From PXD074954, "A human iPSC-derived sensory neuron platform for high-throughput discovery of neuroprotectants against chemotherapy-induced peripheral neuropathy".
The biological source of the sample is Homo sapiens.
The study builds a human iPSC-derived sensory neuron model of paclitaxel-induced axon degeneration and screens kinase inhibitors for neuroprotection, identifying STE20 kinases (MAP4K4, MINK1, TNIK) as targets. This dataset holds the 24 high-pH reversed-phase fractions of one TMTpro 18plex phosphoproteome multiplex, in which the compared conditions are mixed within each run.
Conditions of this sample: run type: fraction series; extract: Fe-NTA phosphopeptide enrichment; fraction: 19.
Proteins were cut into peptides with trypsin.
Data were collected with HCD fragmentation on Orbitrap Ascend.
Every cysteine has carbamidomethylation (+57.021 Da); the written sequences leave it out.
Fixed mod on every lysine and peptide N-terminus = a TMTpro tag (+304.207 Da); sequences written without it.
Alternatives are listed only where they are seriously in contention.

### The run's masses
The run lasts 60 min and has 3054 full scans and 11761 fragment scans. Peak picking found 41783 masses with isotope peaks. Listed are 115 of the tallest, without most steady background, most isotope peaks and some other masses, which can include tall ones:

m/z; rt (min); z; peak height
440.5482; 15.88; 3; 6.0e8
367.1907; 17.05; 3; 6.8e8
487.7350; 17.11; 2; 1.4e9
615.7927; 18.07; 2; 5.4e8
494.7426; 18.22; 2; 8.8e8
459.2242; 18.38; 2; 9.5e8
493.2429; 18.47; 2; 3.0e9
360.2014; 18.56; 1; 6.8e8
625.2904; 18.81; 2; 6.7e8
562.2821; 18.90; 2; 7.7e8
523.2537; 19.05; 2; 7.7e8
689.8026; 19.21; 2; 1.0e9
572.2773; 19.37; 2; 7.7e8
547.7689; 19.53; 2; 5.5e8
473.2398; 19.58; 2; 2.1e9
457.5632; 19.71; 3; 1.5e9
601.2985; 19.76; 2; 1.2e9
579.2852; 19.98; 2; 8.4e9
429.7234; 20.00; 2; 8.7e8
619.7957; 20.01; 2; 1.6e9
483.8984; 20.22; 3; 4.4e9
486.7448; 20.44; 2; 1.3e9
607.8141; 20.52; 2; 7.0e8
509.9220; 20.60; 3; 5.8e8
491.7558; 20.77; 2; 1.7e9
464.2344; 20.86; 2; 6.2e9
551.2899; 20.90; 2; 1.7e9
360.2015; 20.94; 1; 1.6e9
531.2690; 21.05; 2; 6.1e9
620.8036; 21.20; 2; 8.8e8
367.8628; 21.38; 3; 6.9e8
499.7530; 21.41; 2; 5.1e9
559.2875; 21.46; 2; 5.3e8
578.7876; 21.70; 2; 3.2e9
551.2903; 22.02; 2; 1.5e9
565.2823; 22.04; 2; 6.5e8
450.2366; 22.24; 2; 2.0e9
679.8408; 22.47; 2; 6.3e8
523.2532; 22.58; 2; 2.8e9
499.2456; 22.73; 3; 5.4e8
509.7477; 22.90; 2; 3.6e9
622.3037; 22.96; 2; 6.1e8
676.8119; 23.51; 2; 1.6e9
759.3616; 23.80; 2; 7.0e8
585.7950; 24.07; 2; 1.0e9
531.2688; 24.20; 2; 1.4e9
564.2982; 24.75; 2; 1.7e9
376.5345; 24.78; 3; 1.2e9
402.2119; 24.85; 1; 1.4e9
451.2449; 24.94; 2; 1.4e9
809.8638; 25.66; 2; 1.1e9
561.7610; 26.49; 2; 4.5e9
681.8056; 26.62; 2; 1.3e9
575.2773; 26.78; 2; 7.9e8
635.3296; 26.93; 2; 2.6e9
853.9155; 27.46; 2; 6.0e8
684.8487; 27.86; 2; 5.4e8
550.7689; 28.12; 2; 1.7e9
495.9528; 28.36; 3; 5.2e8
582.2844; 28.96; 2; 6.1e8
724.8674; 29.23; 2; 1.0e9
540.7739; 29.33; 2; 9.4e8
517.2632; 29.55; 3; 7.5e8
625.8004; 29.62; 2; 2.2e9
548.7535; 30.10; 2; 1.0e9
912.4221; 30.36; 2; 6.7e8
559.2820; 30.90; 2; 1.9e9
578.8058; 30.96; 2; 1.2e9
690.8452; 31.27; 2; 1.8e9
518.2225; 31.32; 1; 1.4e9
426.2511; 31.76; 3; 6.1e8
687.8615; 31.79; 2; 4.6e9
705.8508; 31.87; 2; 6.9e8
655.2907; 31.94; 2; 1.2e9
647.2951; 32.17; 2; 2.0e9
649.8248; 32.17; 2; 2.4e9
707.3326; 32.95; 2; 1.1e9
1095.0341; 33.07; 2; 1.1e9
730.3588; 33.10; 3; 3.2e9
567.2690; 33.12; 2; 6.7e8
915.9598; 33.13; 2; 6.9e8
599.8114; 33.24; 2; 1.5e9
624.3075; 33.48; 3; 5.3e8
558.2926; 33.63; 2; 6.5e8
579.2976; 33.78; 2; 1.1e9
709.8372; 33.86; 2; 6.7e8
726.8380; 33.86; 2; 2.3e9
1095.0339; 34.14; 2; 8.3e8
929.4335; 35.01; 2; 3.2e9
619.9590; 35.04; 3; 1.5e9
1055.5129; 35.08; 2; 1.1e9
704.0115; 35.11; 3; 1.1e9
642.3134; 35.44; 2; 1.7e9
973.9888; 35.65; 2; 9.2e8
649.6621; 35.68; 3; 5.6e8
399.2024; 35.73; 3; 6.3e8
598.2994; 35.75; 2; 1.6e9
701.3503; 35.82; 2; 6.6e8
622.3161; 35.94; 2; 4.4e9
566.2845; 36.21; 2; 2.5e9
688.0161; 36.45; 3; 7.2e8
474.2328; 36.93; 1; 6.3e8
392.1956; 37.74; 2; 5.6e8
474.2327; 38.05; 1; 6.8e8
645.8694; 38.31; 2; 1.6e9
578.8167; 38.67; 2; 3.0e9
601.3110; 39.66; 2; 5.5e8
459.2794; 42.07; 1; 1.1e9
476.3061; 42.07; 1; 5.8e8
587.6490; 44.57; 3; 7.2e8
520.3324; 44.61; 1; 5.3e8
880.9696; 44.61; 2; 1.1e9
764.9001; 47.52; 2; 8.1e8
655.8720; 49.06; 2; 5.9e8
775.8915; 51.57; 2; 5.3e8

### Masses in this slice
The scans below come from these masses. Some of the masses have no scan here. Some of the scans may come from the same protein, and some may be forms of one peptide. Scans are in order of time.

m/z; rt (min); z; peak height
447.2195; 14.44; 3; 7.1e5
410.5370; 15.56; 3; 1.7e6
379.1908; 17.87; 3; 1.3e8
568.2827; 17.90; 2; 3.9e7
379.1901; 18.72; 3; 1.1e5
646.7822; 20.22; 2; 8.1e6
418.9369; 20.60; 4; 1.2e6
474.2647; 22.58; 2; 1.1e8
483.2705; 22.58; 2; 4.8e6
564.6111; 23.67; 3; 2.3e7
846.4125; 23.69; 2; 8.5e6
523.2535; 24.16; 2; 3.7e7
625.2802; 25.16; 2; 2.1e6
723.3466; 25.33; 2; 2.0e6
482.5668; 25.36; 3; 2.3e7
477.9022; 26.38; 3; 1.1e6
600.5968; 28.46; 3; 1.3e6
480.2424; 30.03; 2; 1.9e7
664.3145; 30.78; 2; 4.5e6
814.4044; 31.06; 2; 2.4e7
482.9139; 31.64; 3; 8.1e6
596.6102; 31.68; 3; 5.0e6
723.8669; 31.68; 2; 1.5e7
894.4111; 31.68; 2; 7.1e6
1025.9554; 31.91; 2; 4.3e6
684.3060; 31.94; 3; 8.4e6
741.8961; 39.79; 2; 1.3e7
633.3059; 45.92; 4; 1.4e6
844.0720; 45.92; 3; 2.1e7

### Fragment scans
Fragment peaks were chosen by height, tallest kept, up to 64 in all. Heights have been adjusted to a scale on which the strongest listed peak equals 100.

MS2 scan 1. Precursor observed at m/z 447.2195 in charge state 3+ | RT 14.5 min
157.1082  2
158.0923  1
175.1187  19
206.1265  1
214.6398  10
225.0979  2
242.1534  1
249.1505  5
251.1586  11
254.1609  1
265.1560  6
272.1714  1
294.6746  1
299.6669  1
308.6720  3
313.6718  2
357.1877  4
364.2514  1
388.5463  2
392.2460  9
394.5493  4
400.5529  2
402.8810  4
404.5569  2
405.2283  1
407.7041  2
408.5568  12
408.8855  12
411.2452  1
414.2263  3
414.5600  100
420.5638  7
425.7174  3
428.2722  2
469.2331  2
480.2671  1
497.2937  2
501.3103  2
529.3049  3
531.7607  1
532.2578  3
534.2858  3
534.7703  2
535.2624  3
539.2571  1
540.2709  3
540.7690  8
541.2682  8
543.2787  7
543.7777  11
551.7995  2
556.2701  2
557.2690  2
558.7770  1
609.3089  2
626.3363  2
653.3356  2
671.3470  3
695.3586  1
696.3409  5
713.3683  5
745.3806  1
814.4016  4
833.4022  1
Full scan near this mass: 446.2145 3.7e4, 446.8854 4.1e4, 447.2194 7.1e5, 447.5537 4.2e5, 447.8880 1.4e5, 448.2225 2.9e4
Best hit: SHSES[+79.9663]PRR (prob. 99%)
Fragment assignments:
  414.5600 p-H3PO4+++
  175.1187 y1+
  214.6398 y3++
  392.2460 b1+
  265.1560 b2++
  713.3683 y6-H3PO4+
  249.1505 y4-H3PO4++
  357.1877 y6-H3PO4++
  814.4016 b5-H3PO4+
  425.7174 y7-H3PO4++
  529.3049 b2+
  534.2858 b7-H3PO4++
  308.6720 b3++
  157.1082 y1-H2O+
  626.3363 y5-H3PO4+
  313.6718 y5-H3PO4++
  407.7041 b5-H3PO4++
  497.2937 y4-H3PO4+
  225.0979 int(HS)
  428.2722 y3+
  501.3103 a2+
  411.2452 y3-NH3+
  254.1609 int(PR)
  206.1265 y3-NH3++
  158.0923 y1-NH3+
  364.2514 a1+
  745.3806 b4+
  299.6669 b3-H2O++

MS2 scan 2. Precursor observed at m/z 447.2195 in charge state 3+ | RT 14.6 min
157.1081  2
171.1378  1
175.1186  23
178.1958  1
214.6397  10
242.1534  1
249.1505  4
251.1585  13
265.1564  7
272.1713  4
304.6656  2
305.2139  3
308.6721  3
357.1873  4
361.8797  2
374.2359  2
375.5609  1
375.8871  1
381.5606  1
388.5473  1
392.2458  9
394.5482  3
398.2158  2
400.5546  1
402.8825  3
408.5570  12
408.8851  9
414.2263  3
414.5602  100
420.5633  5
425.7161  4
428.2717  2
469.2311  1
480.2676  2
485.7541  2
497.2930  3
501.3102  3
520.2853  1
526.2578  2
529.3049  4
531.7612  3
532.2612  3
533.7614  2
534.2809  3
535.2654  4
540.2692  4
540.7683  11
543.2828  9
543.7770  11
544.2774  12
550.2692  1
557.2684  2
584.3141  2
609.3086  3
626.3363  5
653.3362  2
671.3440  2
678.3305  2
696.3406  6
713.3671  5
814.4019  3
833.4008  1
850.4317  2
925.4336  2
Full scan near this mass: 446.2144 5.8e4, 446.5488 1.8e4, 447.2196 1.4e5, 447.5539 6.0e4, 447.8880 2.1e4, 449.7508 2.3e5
The same precursor as scan 1 and at about the same time. Recurring here: that scan's b1+, b2+, b2++, b3++, y1+, y3+ and y3++.
Best hit: SHSES[+79.9663]PRR (prob. 95%)
Fragment assignments:
  414.5602 p-H3PO4+++
  175.1186 y1+
  214.6397 y3++
  392.2458 b1+
  265.1564 b2++
  713.3671 y6-H3PO4+
  626.3363 y5-H3PO4+
  249.1505 y4-H3PO4++
  529.3049 b2+
  425.7161 y7-H3PO4++
  357.1873 y6-H3PO4++
  534.2809 b7-H3PO4++
  308.6721 b3++
  814.4019 b5-H3PO4+
  497.2930 y4-H3PO4+
  305.2139 tag ion
  501.3102 a2+
  157.1081 y1-H2O+
  428.2717 y3+
  850.4317 y7-H3PO4+

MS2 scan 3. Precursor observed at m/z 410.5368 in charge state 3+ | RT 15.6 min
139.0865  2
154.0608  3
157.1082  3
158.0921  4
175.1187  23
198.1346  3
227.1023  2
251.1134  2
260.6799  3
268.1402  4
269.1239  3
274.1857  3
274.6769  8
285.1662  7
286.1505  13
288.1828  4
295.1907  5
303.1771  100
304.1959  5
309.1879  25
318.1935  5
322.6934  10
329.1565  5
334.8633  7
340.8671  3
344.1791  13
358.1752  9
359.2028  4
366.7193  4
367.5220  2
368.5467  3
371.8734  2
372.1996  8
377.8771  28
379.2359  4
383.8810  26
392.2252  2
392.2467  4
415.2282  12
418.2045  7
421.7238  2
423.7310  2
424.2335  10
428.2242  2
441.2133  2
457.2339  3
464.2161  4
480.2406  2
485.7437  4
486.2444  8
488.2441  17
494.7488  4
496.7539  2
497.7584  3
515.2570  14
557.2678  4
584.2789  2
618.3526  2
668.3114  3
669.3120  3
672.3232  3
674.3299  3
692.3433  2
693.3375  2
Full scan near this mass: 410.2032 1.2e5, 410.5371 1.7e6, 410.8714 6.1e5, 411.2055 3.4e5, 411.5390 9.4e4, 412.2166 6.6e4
Best hit: SRS[+79.9663]PDQR (prob. 99%)
Fragment assignments:
  303.1771 y2+
  377.8771 p-H3PO4+++
  309.1879 b3-H3PO4++
  175.1187 y1+
  515.2570 y4+
  286.1505 y2-NH3+
  415.2282 b5-H3PO4++
  358.1752 b3++
  274.6769 b2++
  418.2045 y3+
  285.1662 y2-H2O+
  158.0921 y1-NH3+
  392.2467 b1+
  464.2161 b5++
  157.1082 y1-H2O+
  584.2789 y5-H3PO4+

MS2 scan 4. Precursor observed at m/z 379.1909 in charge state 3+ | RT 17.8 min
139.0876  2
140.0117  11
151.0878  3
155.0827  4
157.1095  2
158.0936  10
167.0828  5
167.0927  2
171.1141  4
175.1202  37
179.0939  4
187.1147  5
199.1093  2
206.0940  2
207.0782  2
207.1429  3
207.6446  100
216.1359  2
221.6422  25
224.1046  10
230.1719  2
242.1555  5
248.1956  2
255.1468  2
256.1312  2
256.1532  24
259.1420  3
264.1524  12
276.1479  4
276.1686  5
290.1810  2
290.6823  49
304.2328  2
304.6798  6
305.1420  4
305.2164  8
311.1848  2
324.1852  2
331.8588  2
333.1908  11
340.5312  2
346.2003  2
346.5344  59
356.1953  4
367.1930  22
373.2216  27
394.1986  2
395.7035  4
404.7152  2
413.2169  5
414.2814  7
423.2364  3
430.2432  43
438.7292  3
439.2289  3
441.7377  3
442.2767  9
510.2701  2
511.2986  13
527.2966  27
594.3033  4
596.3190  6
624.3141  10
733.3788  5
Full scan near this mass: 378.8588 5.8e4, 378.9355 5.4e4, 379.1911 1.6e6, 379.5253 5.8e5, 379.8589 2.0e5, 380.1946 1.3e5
Best hit: HS[+79.9663]PGPTR (prob. 99%)
Fragment assignments:
  346.5344 p-H3PO4+++
  430.2432 y4+
  175.1202 y1+
  373.2216 y3+
  527.2966 y5+
  221.6422 b1++
  256.1532 b2-H3PO4++
  511.2986 b2-H3PO4+
  264.1524 y5++
  333.1908 b4-H3PO4++
  158.0936 y1-NH3+
  442.2767 b1+
  305.2164 tag ion
  414.2814 a1+
  304.6798 b3-H3PO4++
  596.3190 y6-H3PO4+
  413.2169 y4-NH3+
  276.1686 y2+
  187.1147 y3++
  171.1141 int(PT-CO)
  356.1953 y3-NH3+
  155.0827 int(PG)
  305.1420 b2++
  259.1420 y2-NH3+
  510.2701 y5-NH3+
  255.1468 y5-H2O++
  199.1093 int(PT)
  157.1095 y1-H2O+
  256.1312 int(GPT)

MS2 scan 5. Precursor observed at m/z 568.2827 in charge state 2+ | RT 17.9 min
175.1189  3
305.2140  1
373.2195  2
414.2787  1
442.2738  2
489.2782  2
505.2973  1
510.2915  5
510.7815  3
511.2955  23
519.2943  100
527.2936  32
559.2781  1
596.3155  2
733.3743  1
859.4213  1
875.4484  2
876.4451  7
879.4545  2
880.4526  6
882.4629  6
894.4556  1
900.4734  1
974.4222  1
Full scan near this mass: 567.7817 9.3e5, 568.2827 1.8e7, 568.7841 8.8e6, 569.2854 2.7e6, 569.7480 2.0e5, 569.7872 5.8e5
The same neutral mass as scan 4, at another charge and at about the same time. The peaks in common include scan 4's b1+, y1+, y3+ and y5+.
Best hit: HS[+79.9663]PGPTR (prob. 98%)
Fragment assignments:
  519.2943 p-H3PO4++
  527.2936 y5+
  511.2955 b2-H3PO4+
  175.1189 y1+
  442.2738 b1+
  596.3155 y6-H3PO4+
  373.2195 y3+
  305.2140 tag ion
  559.2781 p-H2O++
  414.2787 a1+

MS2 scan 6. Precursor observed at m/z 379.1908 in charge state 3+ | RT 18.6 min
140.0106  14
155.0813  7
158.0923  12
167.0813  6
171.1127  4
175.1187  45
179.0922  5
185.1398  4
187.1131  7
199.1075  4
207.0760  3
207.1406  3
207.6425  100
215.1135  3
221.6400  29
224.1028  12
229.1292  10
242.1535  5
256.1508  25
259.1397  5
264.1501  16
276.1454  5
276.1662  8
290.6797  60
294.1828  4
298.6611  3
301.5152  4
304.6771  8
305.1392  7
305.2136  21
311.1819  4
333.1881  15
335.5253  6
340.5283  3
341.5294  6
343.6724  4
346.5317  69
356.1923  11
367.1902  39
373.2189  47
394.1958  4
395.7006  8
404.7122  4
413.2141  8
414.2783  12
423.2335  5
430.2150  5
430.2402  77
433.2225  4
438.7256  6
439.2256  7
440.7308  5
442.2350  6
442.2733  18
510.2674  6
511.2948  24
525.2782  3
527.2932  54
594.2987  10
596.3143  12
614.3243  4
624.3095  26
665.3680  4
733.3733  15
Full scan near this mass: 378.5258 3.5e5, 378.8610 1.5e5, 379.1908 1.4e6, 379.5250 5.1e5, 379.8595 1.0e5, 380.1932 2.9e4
The same neutral mass as scan 5, at another charge. Shared peaks include that scan's b1+, y1+, y3+ and y5+.
Best hit: HS[+79.9663]PGPTR (prob. 99%)
Fragment assignments:
  430.2402 y4+
  346.5317 p-H3PO4+++
  527.2932 y5+
  373.2189 y3+
  175.1187 y1+
  221.6400 b1++
  256.1508 b2-H3PO4++
  511.2948 b2-H3PO4+
  305.2136 tag ion
  442.2733 b1+
  264.1501 y5++
  333.1881 b4-H3PO4++
  414.2783 a1+
  596.3143 y6-H3PO4+
  158.0923 y1-NH3+
  356.1923 y3-NH3+
  413.2141 y4-NH3+
  276.1662 y2+
  304.6771 b3-H3PO4++
  305.1392 b2++
  155.0813 int(PG)
  187.1131 y3++
  510.2674 y5-NH3+
  259.1397 y2-NH3+
  171.1127 int(PT-CO)
  199.1075 int(PT)
  665.3680 b4-H3PO4+
  298.6611 y6-H3PO4++

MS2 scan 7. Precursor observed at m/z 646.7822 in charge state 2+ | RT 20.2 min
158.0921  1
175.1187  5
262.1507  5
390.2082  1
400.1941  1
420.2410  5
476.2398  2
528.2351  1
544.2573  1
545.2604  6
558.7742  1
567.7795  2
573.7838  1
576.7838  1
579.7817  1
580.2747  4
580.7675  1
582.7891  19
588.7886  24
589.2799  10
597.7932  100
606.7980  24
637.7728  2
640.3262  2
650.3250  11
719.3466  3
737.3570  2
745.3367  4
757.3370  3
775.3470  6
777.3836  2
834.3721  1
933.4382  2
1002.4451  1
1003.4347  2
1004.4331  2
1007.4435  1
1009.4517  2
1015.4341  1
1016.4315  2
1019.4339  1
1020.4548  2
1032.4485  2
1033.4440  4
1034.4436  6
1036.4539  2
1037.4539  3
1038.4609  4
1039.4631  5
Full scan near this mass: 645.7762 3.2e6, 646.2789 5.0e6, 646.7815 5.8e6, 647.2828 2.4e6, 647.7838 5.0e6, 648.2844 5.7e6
Best hit: DYGHSS[+79.9663]SR (prob. 60%); alternatively DYGHS[+79.9663]SSR (prob. 40%)
The fragments leave the site open.
Fragment assignments (first sequence):
  597.7932 p-H3PO4++
  775.3470 y7-H3PO4+
  262.1507 y2+
  175.1187 y1+
  420.2410 b1+
  777.3836 b4+
  637.7728 p-H2O++
  640.3262 b3+
  933.4382 b6-H3PO4+
  158.0921 y1-NH3+

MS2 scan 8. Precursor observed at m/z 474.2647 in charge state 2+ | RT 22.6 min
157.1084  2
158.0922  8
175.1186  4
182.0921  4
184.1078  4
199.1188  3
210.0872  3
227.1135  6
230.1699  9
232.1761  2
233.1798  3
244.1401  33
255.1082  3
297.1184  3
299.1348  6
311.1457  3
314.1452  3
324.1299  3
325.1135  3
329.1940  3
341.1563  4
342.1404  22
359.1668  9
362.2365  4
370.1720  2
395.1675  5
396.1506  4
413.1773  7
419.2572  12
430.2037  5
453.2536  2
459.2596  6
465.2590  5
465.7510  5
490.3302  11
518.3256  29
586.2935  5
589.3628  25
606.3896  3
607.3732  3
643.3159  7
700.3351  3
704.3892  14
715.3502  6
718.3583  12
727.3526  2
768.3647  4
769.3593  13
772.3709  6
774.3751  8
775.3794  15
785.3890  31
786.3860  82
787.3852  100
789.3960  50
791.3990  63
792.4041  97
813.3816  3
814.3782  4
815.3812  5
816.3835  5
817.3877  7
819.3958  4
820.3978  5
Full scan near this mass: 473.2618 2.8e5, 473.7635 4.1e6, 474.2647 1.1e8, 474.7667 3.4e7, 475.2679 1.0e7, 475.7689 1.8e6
Best hit: GGVADS[-18.0106]R (prob. 90%)
Fragment assignments:
  244.1401 y2+
  518.3256 b3+
  589.3628 b4+
  342.1404 y3-NH3+
  704.3892 b5+
  419.2572 b2+
  490.3302 a3+
  359.1668 y3+
  158.0922 y1-NH3+
  413.1773 y4-NH3+
  227.1135 y2-NH3+
  430.2037 y4+
  586.2935 y6+
  465.2590 p-H2O++
  465.7510 p-NH3++
  175.1186 y1+
  341.1563 y3-H2O+
  362.2365 b1+
  157.1084 y1-H2O+

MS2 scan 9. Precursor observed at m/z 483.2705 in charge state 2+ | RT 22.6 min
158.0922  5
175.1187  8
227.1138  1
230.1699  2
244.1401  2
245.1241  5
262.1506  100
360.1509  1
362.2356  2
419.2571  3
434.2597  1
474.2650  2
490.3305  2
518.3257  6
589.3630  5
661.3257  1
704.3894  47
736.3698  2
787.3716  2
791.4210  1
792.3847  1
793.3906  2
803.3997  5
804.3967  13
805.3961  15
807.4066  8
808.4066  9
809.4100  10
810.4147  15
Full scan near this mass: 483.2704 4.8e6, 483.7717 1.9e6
Against scan 8, the neutral mass is about 18.01 Da heavier. Recurring here: scan 8's b1+, b2+, b3+, b4+, b5+ and y1+. Moved by the same mass: scan 8's y2+ to 262.1506.
Best hit: GGVADSR (prob. 99%)
Fragment assignments:
  262.1506 y2+
  704.3894 b5+
  175.1187 y1+
  518.3257 b3+
  245.1241 y2-NH3+
  158.0922 y1-NH3+
  589.3630 b4+
  419.2571 b2+
  474.2650 p-H2O++
  244.1401 y2-H2O+
  490.3305 a3+
  362.2356 b1+
  360.1509 y3-NH3+
  791.4210 b6+

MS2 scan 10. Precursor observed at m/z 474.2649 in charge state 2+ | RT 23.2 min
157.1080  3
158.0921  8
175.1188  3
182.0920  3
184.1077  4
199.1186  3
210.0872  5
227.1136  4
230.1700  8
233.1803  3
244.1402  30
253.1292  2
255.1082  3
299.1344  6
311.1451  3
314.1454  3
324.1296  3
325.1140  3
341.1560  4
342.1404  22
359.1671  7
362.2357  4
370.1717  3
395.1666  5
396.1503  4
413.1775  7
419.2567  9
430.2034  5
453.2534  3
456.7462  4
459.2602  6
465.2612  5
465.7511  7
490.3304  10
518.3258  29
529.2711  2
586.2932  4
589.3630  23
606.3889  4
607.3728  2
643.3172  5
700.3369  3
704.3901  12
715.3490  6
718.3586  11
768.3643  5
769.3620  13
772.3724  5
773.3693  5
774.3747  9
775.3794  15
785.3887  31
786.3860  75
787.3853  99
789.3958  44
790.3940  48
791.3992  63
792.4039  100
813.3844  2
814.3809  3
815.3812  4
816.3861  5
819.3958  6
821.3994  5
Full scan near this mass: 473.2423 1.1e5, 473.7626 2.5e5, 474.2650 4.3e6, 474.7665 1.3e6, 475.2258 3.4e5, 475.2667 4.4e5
Same precursor as scan 8. The peaks in common include that scan's b3+, b4+, b5+, y1+, y2+, y3+, y4+ and y6+.
Best hit: GGVADS[-18.0106]R (prob. 90%)
Fragment assignments:
  244.1402 y2+
  518.3258 b3+
  589.3630 b4+
  342.1404 y3-NH3+
  704.3901 b5+
  490.3304 a3+
  419.2567 b2+
  158.0921 y1-NH3+
  465.7511 p-NH3++
  413.1775 y4-NH3+
  359.1671 y3+
  465.2612 p-H2O++
  430.2034 y4+
  362.2357 b1+
  586.2932 y6+
  341.1560 y3-H2O+
  227.1136 y2-NH3+
  175.1188 y1+
  157.1080 y1-H2O+
  529.2711 y5+

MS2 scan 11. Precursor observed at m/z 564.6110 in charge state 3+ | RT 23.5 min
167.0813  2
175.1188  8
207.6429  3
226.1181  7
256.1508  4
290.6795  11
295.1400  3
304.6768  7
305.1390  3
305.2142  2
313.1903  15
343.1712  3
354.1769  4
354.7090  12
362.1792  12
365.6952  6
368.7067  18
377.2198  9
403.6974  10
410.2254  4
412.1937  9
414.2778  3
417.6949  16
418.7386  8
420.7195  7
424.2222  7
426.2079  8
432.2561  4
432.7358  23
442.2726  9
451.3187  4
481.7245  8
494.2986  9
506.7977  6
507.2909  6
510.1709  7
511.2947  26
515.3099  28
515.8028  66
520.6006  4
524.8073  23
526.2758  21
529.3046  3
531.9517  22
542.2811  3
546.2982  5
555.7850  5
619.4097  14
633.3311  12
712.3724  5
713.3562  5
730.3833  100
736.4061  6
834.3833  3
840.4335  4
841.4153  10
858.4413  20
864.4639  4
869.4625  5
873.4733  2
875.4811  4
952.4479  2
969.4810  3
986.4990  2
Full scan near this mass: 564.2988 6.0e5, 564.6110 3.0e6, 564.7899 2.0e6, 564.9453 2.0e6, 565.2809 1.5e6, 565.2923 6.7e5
Best hit: HS[+79.9663]PQQPSNGSLR (prob. 99%)
Fragment assignments:
  730.3833 y7+
  511.2947 b2-H3PO4+
  432.7358 b5-H3PO4++
  531.9517 p-H3PO4+++
  858.4413 y8+
  368.7067 b4-H3PO4++
  417.6949 b4++
  633.3311 y6+
  841.4153 y8-NH3+
  442.2726 b1+
  175.1188 y1+
  481.7245 b5++
  304.6768 b3-H3PO4++
  226.1181 int(PQ)
  420.7195 y8-H2O++
  365.6952 y7++
  736.4061 b4-H3PO4+
  546.2982 y5+
  712.3724 y7-H2O+
  713.3562 y7-NH3+
  256.1508 b2-H3PO4++
  354.1769 int(PQQ)
  432.2561 y4+
  864.4639 b5-H3PO4+
  840.4335 y8-H2O+
  969.4810 y9-NH3+
  414.2778 a1+
  305.1390 b2++
  834.3833 b4+
  542.2811 y10++
  305.2142 tag ion
  986.4990 y9+

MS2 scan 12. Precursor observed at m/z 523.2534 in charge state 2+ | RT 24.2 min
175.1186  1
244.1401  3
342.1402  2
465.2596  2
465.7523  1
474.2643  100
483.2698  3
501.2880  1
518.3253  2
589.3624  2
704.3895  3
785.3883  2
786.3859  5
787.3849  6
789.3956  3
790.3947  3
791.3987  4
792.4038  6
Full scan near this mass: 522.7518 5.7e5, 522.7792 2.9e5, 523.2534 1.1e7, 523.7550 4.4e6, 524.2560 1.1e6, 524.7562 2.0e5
Relative to scan 9, this peptide measures about 79.97 Da heavier. Recurring here: scan 9's b3+, b4+, b5+ and y1+.
Best hit: GGVADS[+79.9663]R (prob. 99%)
Fragment assignments:
  474.2643 p-H3PO4++
  704.3895 b5+
  244.1401 y2-H3PO4+
  589.3624 b4+
  518.3253 b3+
  175.1186 y1+

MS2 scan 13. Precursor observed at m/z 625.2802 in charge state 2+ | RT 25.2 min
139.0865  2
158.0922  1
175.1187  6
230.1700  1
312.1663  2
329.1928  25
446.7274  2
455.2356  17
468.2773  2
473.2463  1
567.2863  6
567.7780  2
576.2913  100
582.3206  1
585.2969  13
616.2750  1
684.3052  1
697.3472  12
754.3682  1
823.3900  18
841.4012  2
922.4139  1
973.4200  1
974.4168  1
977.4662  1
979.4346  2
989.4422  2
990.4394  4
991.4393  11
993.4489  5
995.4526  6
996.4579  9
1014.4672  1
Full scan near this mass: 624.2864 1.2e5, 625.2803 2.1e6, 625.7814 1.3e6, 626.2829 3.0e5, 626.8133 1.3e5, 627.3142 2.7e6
Best hit: YNDGS[+79.9663]PGR (prob. 99%)
Fragment assignments:
  576.2913 p-H3PO4++
  329.1928 y3+
  823.3900 b5-H3PO4+
  455.2356 y5-H3PO4+
  697.3472 b3+
  175.1187 y1+
  312.1663 y3-NH3+
  468.2773 b1+
  582.3206 b2+
  158.0922 y1-NH3+
  977.4662 b7-H3PO4+
  754.3682 b4+
  616.2750 p-H2O++
  684.3052 y7-H3PO4+

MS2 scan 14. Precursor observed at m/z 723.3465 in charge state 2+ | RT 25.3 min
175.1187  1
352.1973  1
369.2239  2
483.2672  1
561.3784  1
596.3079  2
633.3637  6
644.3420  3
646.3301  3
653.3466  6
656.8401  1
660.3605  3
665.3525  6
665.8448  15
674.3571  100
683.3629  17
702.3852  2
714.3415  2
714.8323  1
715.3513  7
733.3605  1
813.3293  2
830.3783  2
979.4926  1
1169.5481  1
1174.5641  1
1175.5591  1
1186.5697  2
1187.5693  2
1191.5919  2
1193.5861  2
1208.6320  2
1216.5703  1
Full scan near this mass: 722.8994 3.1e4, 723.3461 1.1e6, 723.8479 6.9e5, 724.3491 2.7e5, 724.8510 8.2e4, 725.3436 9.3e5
Best hit: GRDS[+79.9663]YGGPPR (prob. 99%)
Fragment assignments:
  674.3571 p-H3PO4++
  715.3513 y7-H3PO4+
  633.3637 b3+
  646.3301 y6+
  702.3852 b4-H3PO4+
  369.2239 y3+
  813.3293 y7+
  714.3415 p-H2O++
  830.3783 y8-H3PO4+
  175.1187 y1+
  352.1973 y3-NH3+
  483.2672 y5+
  979.4926 b7-H3PO4+
  714.8323 p-NH3++

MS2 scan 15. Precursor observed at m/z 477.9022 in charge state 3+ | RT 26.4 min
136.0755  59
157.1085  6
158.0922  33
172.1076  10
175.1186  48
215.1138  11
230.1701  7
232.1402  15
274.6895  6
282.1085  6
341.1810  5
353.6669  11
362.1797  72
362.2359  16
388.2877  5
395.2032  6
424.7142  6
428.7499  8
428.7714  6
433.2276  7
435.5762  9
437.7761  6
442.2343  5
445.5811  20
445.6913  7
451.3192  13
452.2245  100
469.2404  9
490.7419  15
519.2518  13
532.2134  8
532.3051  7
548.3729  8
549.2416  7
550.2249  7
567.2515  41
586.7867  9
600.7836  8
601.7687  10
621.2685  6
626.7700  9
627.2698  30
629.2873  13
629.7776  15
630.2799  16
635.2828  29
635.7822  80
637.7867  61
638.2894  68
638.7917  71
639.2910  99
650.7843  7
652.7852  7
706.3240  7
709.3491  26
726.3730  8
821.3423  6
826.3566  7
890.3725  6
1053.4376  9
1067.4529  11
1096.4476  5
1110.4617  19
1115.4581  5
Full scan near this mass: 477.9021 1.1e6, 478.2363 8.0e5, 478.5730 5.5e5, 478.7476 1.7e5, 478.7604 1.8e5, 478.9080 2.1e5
Best hit: GYS[-18.0106]DRDGYGR (prob. 85%)
Fragment assignments:
  452.2245 y4+
  362.1797 y6++
  136.0755 imm Y
  175.1186 y1+
  567.2515 y5+
  158.0922 y1-NH3+
  709.3491 b4+
  362.2359 b1+
  490.7419 b6++
  232.1402 y2+
  519.2518 b7++
  353.6669 y6-NH3++
  215.1138 y2-NH3+
  1053.4376 y9-NH3+
  600.7836 b8++
  549.2416 y5-H2O+
  550.2249 y5-NH3+
  445.6913 y8-NH3++
  706.3240 y6-NH3+
  433.2276 b5++
  890.3725 y8-NH3+
  395.2032 y3+
  424.7142 b5-NH3++
  157.1085 y1-H2O+

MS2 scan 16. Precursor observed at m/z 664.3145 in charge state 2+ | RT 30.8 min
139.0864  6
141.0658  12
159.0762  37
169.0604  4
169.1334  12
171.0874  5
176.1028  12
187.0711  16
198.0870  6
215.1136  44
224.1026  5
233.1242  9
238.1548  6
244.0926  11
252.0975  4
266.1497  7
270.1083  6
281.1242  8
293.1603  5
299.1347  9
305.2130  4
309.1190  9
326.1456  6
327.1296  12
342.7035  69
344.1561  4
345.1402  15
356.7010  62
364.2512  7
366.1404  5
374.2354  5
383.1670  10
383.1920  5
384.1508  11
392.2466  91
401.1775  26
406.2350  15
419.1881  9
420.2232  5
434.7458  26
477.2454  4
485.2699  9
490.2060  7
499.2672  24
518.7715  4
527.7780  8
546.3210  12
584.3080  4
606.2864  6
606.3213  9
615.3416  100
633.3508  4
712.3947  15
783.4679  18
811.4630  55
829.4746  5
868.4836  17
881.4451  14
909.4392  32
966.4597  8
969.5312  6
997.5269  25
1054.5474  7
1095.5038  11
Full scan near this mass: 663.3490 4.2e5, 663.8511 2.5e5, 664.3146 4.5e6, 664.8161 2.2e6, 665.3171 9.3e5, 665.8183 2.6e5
Best hit: no peptide assigned

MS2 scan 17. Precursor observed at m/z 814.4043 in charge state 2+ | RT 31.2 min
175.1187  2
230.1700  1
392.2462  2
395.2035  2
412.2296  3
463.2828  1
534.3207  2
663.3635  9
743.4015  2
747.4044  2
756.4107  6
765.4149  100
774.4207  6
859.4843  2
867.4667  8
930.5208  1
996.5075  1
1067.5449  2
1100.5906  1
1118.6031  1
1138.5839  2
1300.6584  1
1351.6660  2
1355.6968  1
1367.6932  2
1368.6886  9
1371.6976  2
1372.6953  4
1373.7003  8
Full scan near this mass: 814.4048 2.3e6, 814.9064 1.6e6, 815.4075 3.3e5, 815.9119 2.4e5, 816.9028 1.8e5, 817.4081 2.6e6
Best hit: SAAEPVASTPAS[+79.9663]R (prob. 90%); alternatively SAAEPVAST[+79.9663]PASR (prob. 5%)
The fragments leave the site open.
Fragment assignments (first sequence):
  765.4149 p-H3PO4++
  663.3635 b4+
  867.4667 y9-H3PO4+
  412.2296 y4-H3PO4+
  534.3207 b3+
  392.2462 b1+
  1138.5839 y12-H3PO4+
  175.1187 y1+
  859.4843 b6+
  1067.5449 y11-H3PO4+
  930.5208 b7+
  463.2828 b2+
  1100.5906 b9-H2O+
  996.5075 y10-H3PO4+
  1118.6031 b9+

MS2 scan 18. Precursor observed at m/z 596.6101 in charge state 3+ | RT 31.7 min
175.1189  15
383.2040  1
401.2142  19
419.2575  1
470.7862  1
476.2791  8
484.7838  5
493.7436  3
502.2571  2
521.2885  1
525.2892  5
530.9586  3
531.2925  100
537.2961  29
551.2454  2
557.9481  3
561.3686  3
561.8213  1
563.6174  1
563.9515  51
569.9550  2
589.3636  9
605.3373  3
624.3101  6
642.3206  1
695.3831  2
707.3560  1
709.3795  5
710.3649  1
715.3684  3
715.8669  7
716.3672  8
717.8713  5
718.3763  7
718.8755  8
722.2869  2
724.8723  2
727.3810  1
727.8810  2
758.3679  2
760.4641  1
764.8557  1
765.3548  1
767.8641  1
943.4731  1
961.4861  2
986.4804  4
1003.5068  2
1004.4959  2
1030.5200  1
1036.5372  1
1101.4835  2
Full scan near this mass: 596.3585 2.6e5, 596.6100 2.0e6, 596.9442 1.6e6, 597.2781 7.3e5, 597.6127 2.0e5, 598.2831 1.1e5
Best hit: NGLPGS[+79.9663]RPGS[+79.9663]PER (prob. 99%)
Fragment assignments:
  563.9515 p-H3PO4+++
  401.2142 y3+
  175.1189 y1+
  589.3636 b3+
  476.2791 b2+
  624.3101 y6-H3PO4+
  484.7838 b7-H3PO4++
  561.3686 a3+
  758.3679 b12-H3PO4++
  722.2869 y6+
  551.2454 y10-H3PO4++
  1101.4835 y10-H3PO4+
  419.2575 b1+
  383.2040 y3-H2O+
  561.8213 b9-H3PO4++

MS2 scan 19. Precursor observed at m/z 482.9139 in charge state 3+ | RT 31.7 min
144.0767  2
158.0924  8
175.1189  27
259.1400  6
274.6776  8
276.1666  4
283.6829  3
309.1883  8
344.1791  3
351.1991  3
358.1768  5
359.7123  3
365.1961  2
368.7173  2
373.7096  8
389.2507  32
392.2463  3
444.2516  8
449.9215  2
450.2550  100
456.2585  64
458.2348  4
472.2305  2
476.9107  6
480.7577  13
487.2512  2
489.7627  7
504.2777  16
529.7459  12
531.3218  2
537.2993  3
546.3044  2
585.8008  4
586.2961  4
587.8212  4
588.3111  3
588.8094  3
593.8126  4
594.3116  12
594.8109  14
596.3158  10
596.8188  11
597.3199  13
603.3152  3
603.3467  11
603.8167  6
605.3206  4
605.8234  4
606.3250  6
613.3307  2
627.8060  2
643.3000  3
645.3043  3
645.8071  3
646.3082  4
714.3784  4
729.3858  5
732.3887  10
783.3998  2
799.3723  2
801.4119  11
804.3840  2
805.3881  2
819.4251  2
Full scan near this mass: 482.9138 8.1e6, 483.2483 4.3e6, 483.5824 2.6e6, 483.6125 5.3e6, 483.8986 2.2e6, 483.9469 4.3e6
Best hit: SRS[+79.9663]EVDLTR (prob. 99%)
Fragment assignments:
  450.2550 p-H3PO4+++
  389.2507 y3+
  175.1189 y1+
  504.2777 y4+
  480.7577 b6-H3PO4++
  529.7459 b6++
  801.4119 y7-H3PO4+
  603.3467 y5+
  732.3887 y6+
  373.7096 b4-H3PO4++
  309.1883 b3-H3PO4++
  158.0924 y1-NH3+
  274.6776 b2++
  259.1400 y2-NH3+
  476.9107 p-H2O+++
  358.1768 b3++
  276.1666 y2+
  587.8212 b8-H3PO4++
  714.3784 y6-H2O+
  537.2993 b7-H3PO4++
  392.2463 b1+
  531.3218 b2-NH3+
  627.8060 b8-H2O++
  472.2305 b5++
  487.2512 y4-NH3+

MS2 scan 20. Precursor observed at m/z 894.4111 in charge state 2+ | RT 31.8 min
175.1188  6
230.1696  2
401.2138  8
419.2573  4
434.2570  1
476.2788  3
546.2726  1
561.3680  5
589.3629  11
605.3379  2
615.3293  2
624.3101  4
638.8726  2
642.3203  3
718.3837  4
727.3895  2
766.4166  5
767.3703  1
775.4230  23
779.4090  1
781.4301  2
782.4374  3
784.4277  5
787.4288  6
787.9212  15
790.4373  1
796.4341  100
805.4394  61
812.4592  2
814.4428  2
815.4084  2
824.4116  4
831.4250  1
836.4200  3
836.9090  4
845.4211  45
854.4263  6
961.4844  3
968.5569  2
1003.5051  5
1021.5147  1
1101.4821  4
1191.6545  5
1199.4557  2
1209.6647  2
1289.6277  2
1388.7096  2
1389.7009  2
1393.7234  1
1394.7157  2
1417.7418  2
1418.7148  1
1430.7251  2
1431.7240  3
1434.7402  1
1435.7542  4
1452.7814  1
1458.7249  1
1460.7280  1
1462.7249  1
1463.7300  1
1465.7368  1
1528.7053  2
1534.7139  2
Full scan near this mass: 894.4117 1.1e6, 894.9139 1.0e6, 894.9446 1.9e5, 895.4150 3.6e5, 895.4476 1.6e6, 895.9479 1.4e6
Same neutral mass as scan 18, at another charge and at about the same time. Recurring here: that scan's b1+, b2+, b3+, y1+ and y3+.
Best hit: NGLPGS[+79.9663]RPGS[+79.9663]PER (prob. 99%)
Fragment assignments:
  845.4211 p-H3PO4++
  589.3629 b3+
  401.2138 y3+
  175.1188 y1+
  561.3680 a3+
  1101.4821 y10-H3PO4+
  419.2573 b1+
  624.3101 y6-H3PO4+
  476.2788 b2+
  968.5569 b7-H3PO4+
  1199.4557 y10+
  812.4592 b6-H3PO4+
  1289.6277 b10-H3PO4+

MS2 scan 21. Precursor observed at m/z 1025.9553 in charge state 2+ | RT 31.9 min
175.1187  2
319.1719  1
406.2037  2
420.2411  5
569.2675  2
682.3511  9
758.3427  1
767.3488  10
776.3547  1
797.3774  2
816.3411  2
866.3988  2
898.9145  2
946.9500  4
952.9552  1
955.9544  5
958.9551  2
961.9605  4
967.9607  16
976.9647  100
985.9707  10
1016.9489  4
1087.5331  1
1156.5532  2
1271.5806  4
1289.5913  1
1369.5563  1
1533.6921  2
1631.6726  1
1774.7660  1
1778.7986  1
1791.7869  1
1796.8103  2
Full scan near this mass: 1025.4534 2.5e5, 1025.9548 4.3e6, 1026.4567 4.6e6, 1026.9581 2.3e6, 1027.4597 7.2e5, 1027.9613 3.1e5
Best hit: DSYSSSRS[+79.9663]DLYSSGR (prob. 95%)
Fragment assignments:
  976.9647 p-H3PO4++
  767.3488 y14-H3PO4++
  682.3511 y6+
  420.2411 b1+
  1271.5806 b9-H3PO4+
  1016.9489 p-H2O++
  797.3774 y7+
  1533.6921 y14-H3PO4+
  816.3411 y14++
  866.3988 y8-H3PO4+
  175.1187 y1+
  406.2037 y4+
  1156.5532 b8-H3PO4+
  569.2675 y5+
  1778.7986 b14-H3PO4+
  1631.6726 y14+
  1369.5563 b9+
  1087.5331 b7+
  319.1719 y3+

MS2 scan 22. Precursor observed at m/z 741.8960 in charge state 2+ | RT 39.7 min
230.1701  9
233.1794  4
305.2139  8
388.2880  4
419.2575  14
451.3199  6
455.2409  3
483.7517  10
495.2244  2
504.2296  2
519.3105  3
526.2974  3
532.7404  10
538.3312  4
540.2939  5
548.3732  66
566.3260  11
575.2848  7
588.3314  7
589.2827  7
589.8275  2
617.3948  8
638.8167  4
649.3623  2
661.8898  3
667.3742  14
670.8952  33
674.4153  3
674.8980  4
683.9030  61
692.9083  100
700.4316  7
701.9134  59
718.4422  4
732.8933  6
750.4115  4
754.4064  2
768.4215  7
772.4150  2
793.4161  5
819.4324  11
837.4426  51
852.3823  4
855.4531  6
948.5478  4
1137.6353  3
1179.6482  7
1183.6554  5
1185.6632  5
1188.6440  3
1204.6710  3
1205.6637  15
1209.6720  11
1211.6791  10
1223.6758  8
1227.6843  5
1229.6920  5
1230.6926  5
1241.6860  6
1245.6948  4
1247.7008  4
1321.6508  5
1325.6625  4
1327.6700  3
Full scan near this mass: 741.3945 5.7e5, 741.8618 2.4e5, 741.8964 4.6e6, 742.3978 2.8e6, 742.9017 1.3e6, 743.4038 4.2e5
Best hit: NFTTS[+79.9663]PK (prob. 99%)
Fragment assignments:
  692.9083 p-H3PO4++
  548.3732 y2+
  837.4426 b5-H3PO4+
  419.2575 b1+
  667.3742 b3+
  566.3260 b2+
  305.2139 tag ion
  617.3948 y3-H3PO4+
  768.4215 b4+
  732.8933 p-H2O++
  451.3199 y1+
  718.4422 y4-H3PO4+
  538.3312 a2+
  750.4115 b4-H2O+
  649.3623 b3-H2O+

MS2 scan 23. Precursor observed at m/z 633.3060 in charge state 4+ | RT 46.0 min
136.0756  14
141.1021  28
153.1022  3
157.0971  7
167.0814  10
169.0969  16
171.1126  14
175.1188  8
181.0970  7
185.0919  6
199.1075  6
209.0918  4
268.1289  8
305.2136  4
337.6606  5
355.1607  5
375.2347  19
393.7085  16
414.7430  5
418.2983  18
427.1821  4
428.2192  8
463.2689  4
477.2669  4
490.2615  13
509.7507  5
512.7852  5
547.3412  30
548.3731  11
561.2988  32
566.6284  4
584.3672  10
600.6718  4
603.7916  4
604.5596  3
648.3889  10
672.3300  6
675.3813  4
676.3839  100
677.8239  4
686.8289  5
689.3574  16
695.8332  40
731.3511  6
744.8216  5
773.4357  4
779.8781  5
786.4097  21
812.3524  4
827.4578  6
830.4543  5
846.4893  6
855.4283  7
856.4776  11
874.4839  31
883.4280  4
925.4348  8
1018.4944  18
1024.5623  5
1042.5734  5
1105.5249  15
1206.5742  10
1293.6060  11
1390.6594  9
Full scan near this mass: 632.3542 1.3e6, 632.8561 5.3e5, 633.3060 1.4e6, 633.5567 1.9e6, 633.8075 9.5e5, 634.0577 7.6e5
Best hit: LEEPTPAPSTSYS[+79.9663]PQADSLR (prob. 99%)
Fragment assignments:
  676.3839 b3+
  695.8332 y13-H3PO4++
  561.2988 y5+
  874.4839 b5+
  547.3412 b2+
  141.1021 int(PA-CO)
  786.4097 y7+
  375.2347 y3+
  418.2983 b1+
  1018.4944 y9-H3PO4+
  689.3574 y6+
  393.7085 y7++
  169.0969 int(PA)
  1105.5249 y10-H3PO4+
  171.1126 int(PT-CO)
  136.0756 imm Y
  490.2615 y4+
  856.4776 b5-H2O+
  1293.6060 y12-H3PO4+
  1206.5742 y11-H3PO4+
  167.0814 int(PS-H2O)
  648.3889 a3+
  1390.6594 y13-H3PO4+
  428.2192 y8-H3PO4++
  175.1188 y1+
  181.0970 int(PT-H2O)
  855.4283 y8-H3PO4+
  157.0971 int(PS-CO)
  185.0919 int(PS)
  846.4893 a5+
  672.3300 y6-NH3+
  199.1075 int(PT)
  731.3511 y14-H3PO4++
  1042.5734 b7+
  779.8781 y15-H3PO4++
  509.7507 y9-H3PO4++
  744.8216 y13++
  1024.5623 b7-H2O+
  305.2136 tag ion
  603.7916 y11-H3PO4++
  773.4357 b4+

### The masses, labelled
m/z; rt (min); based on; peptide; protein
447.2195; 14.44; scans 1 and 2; SHSES[+79.9663]PRR; CCNL1
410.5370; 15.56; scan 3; SRS[+79.9663]PDQR; TJP1
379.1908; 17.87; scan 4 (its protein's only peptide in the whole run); HS[+79.9663]PGPTR; OPTN (or a close relative) (rests on one peptide)
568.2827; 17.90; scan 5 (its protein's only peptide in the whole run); HS[+79.9663]PGPTR; OPTN (or a close relative) (rests on one peptide)
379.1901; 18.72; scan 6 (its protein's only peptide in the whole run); HS[+79.9663]PGPTR; OPTN (or a close relative) (rests on one peptide)
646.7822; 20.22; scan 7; DYGHSS[+79.9663]SR (site uncertain); RBMX (or a close relative)
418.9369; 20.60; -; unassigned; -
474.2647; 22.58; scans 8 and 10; GGVADS[-18.0106]R; SLC44A1
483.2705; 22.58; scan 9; GGVADSR; SLC44A1
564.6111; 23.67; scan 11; HS[+79.9663]PQQPSNGSLR; TJP1
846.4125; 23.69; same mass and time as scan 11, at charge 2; HS[+79.9663]PQQPSNGSLR; TJP1
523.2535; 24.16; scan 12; GGVADS[+79.9663]R; SLC44A1
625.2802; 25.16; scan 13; YNDGS[+79.9663]PGR; SLC44A1
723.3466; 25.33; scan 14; GRDS[+79.9663]YGGPPR; RBMX (or a close relative)
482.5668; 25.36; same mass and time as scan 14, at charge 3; GRDS[+79.9663]YGGPPR; RBMX (or a close relative)
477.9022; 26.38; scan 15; GYS[-18.0106]DRDGYGR; RBMX
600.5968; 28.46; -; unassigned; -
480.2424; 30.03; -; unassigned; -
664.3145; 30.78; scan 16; unassigned; -
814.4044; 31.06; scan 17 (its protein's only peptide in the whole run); SAAEPVASTPAS[+79.9663]R (site uncertain); CSNK1E (rests on one peptide)
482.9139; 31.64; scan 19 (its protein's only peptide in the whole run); SRS[+79.9663]EVDLTR; GMPR2 (rests on one peptide)
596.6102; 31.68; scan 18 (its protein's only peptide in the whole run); NGLPGS[+79.9663]RPGS[+79.9663]PER; KAT5 (rests on one peptide)
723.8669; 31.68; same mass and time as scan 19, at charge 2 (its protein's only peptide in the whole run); SRS[+79.9663]EVDLTR; GMPR2 (rests on one peptide)
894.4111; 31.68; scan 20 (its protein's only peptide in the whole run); NGLPGS[+79.9663]RPGS[+79.9663]PER; KAT5 (rests on one peptide)
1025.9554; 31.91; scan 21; DSYSSSRS[+79.9663]DLYSSGR; RBMX
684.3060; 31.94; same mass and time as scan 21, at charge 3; DSYSSSRS[+79.9663]DLYSSGR; RBMX
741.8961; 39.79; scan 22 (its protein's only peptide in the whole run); NFTTS[+79.9663]PK; USP4 (rests on one peptide)
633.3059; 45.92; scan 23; LEEPTPAPSTSYS[+79.9663]PQADSLR; TJP1
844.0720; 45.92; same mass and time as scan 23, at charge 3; LEEPTPAPSTSYS[+79.9663]PQADSLR; TJP1

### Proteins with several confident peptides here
- Scans 3, 11 and 23: 3 peptides of Tight junction protein 1 (TJP1, Q07157). These scans cover residues 313-319, 328-339 and 956-975 of its 1748 residues.
- Scans 7, 14, 15 and 21: 4 peptides of RNA-binding motif protein, X chromosome (RBMX, P38159). These scans cover residues 186-195, 245-252, 259-268 and 325-339 of its 391 residues. 2 of the peptides could also come from a close relative.
- Scans 8, 9, 10, 12 and 13: 2 peptides of Choline transporter-like protein 1 (SLC44A1, Q8WWI5). These scans cover residues 607-614 and 639-645 of its 657 residues.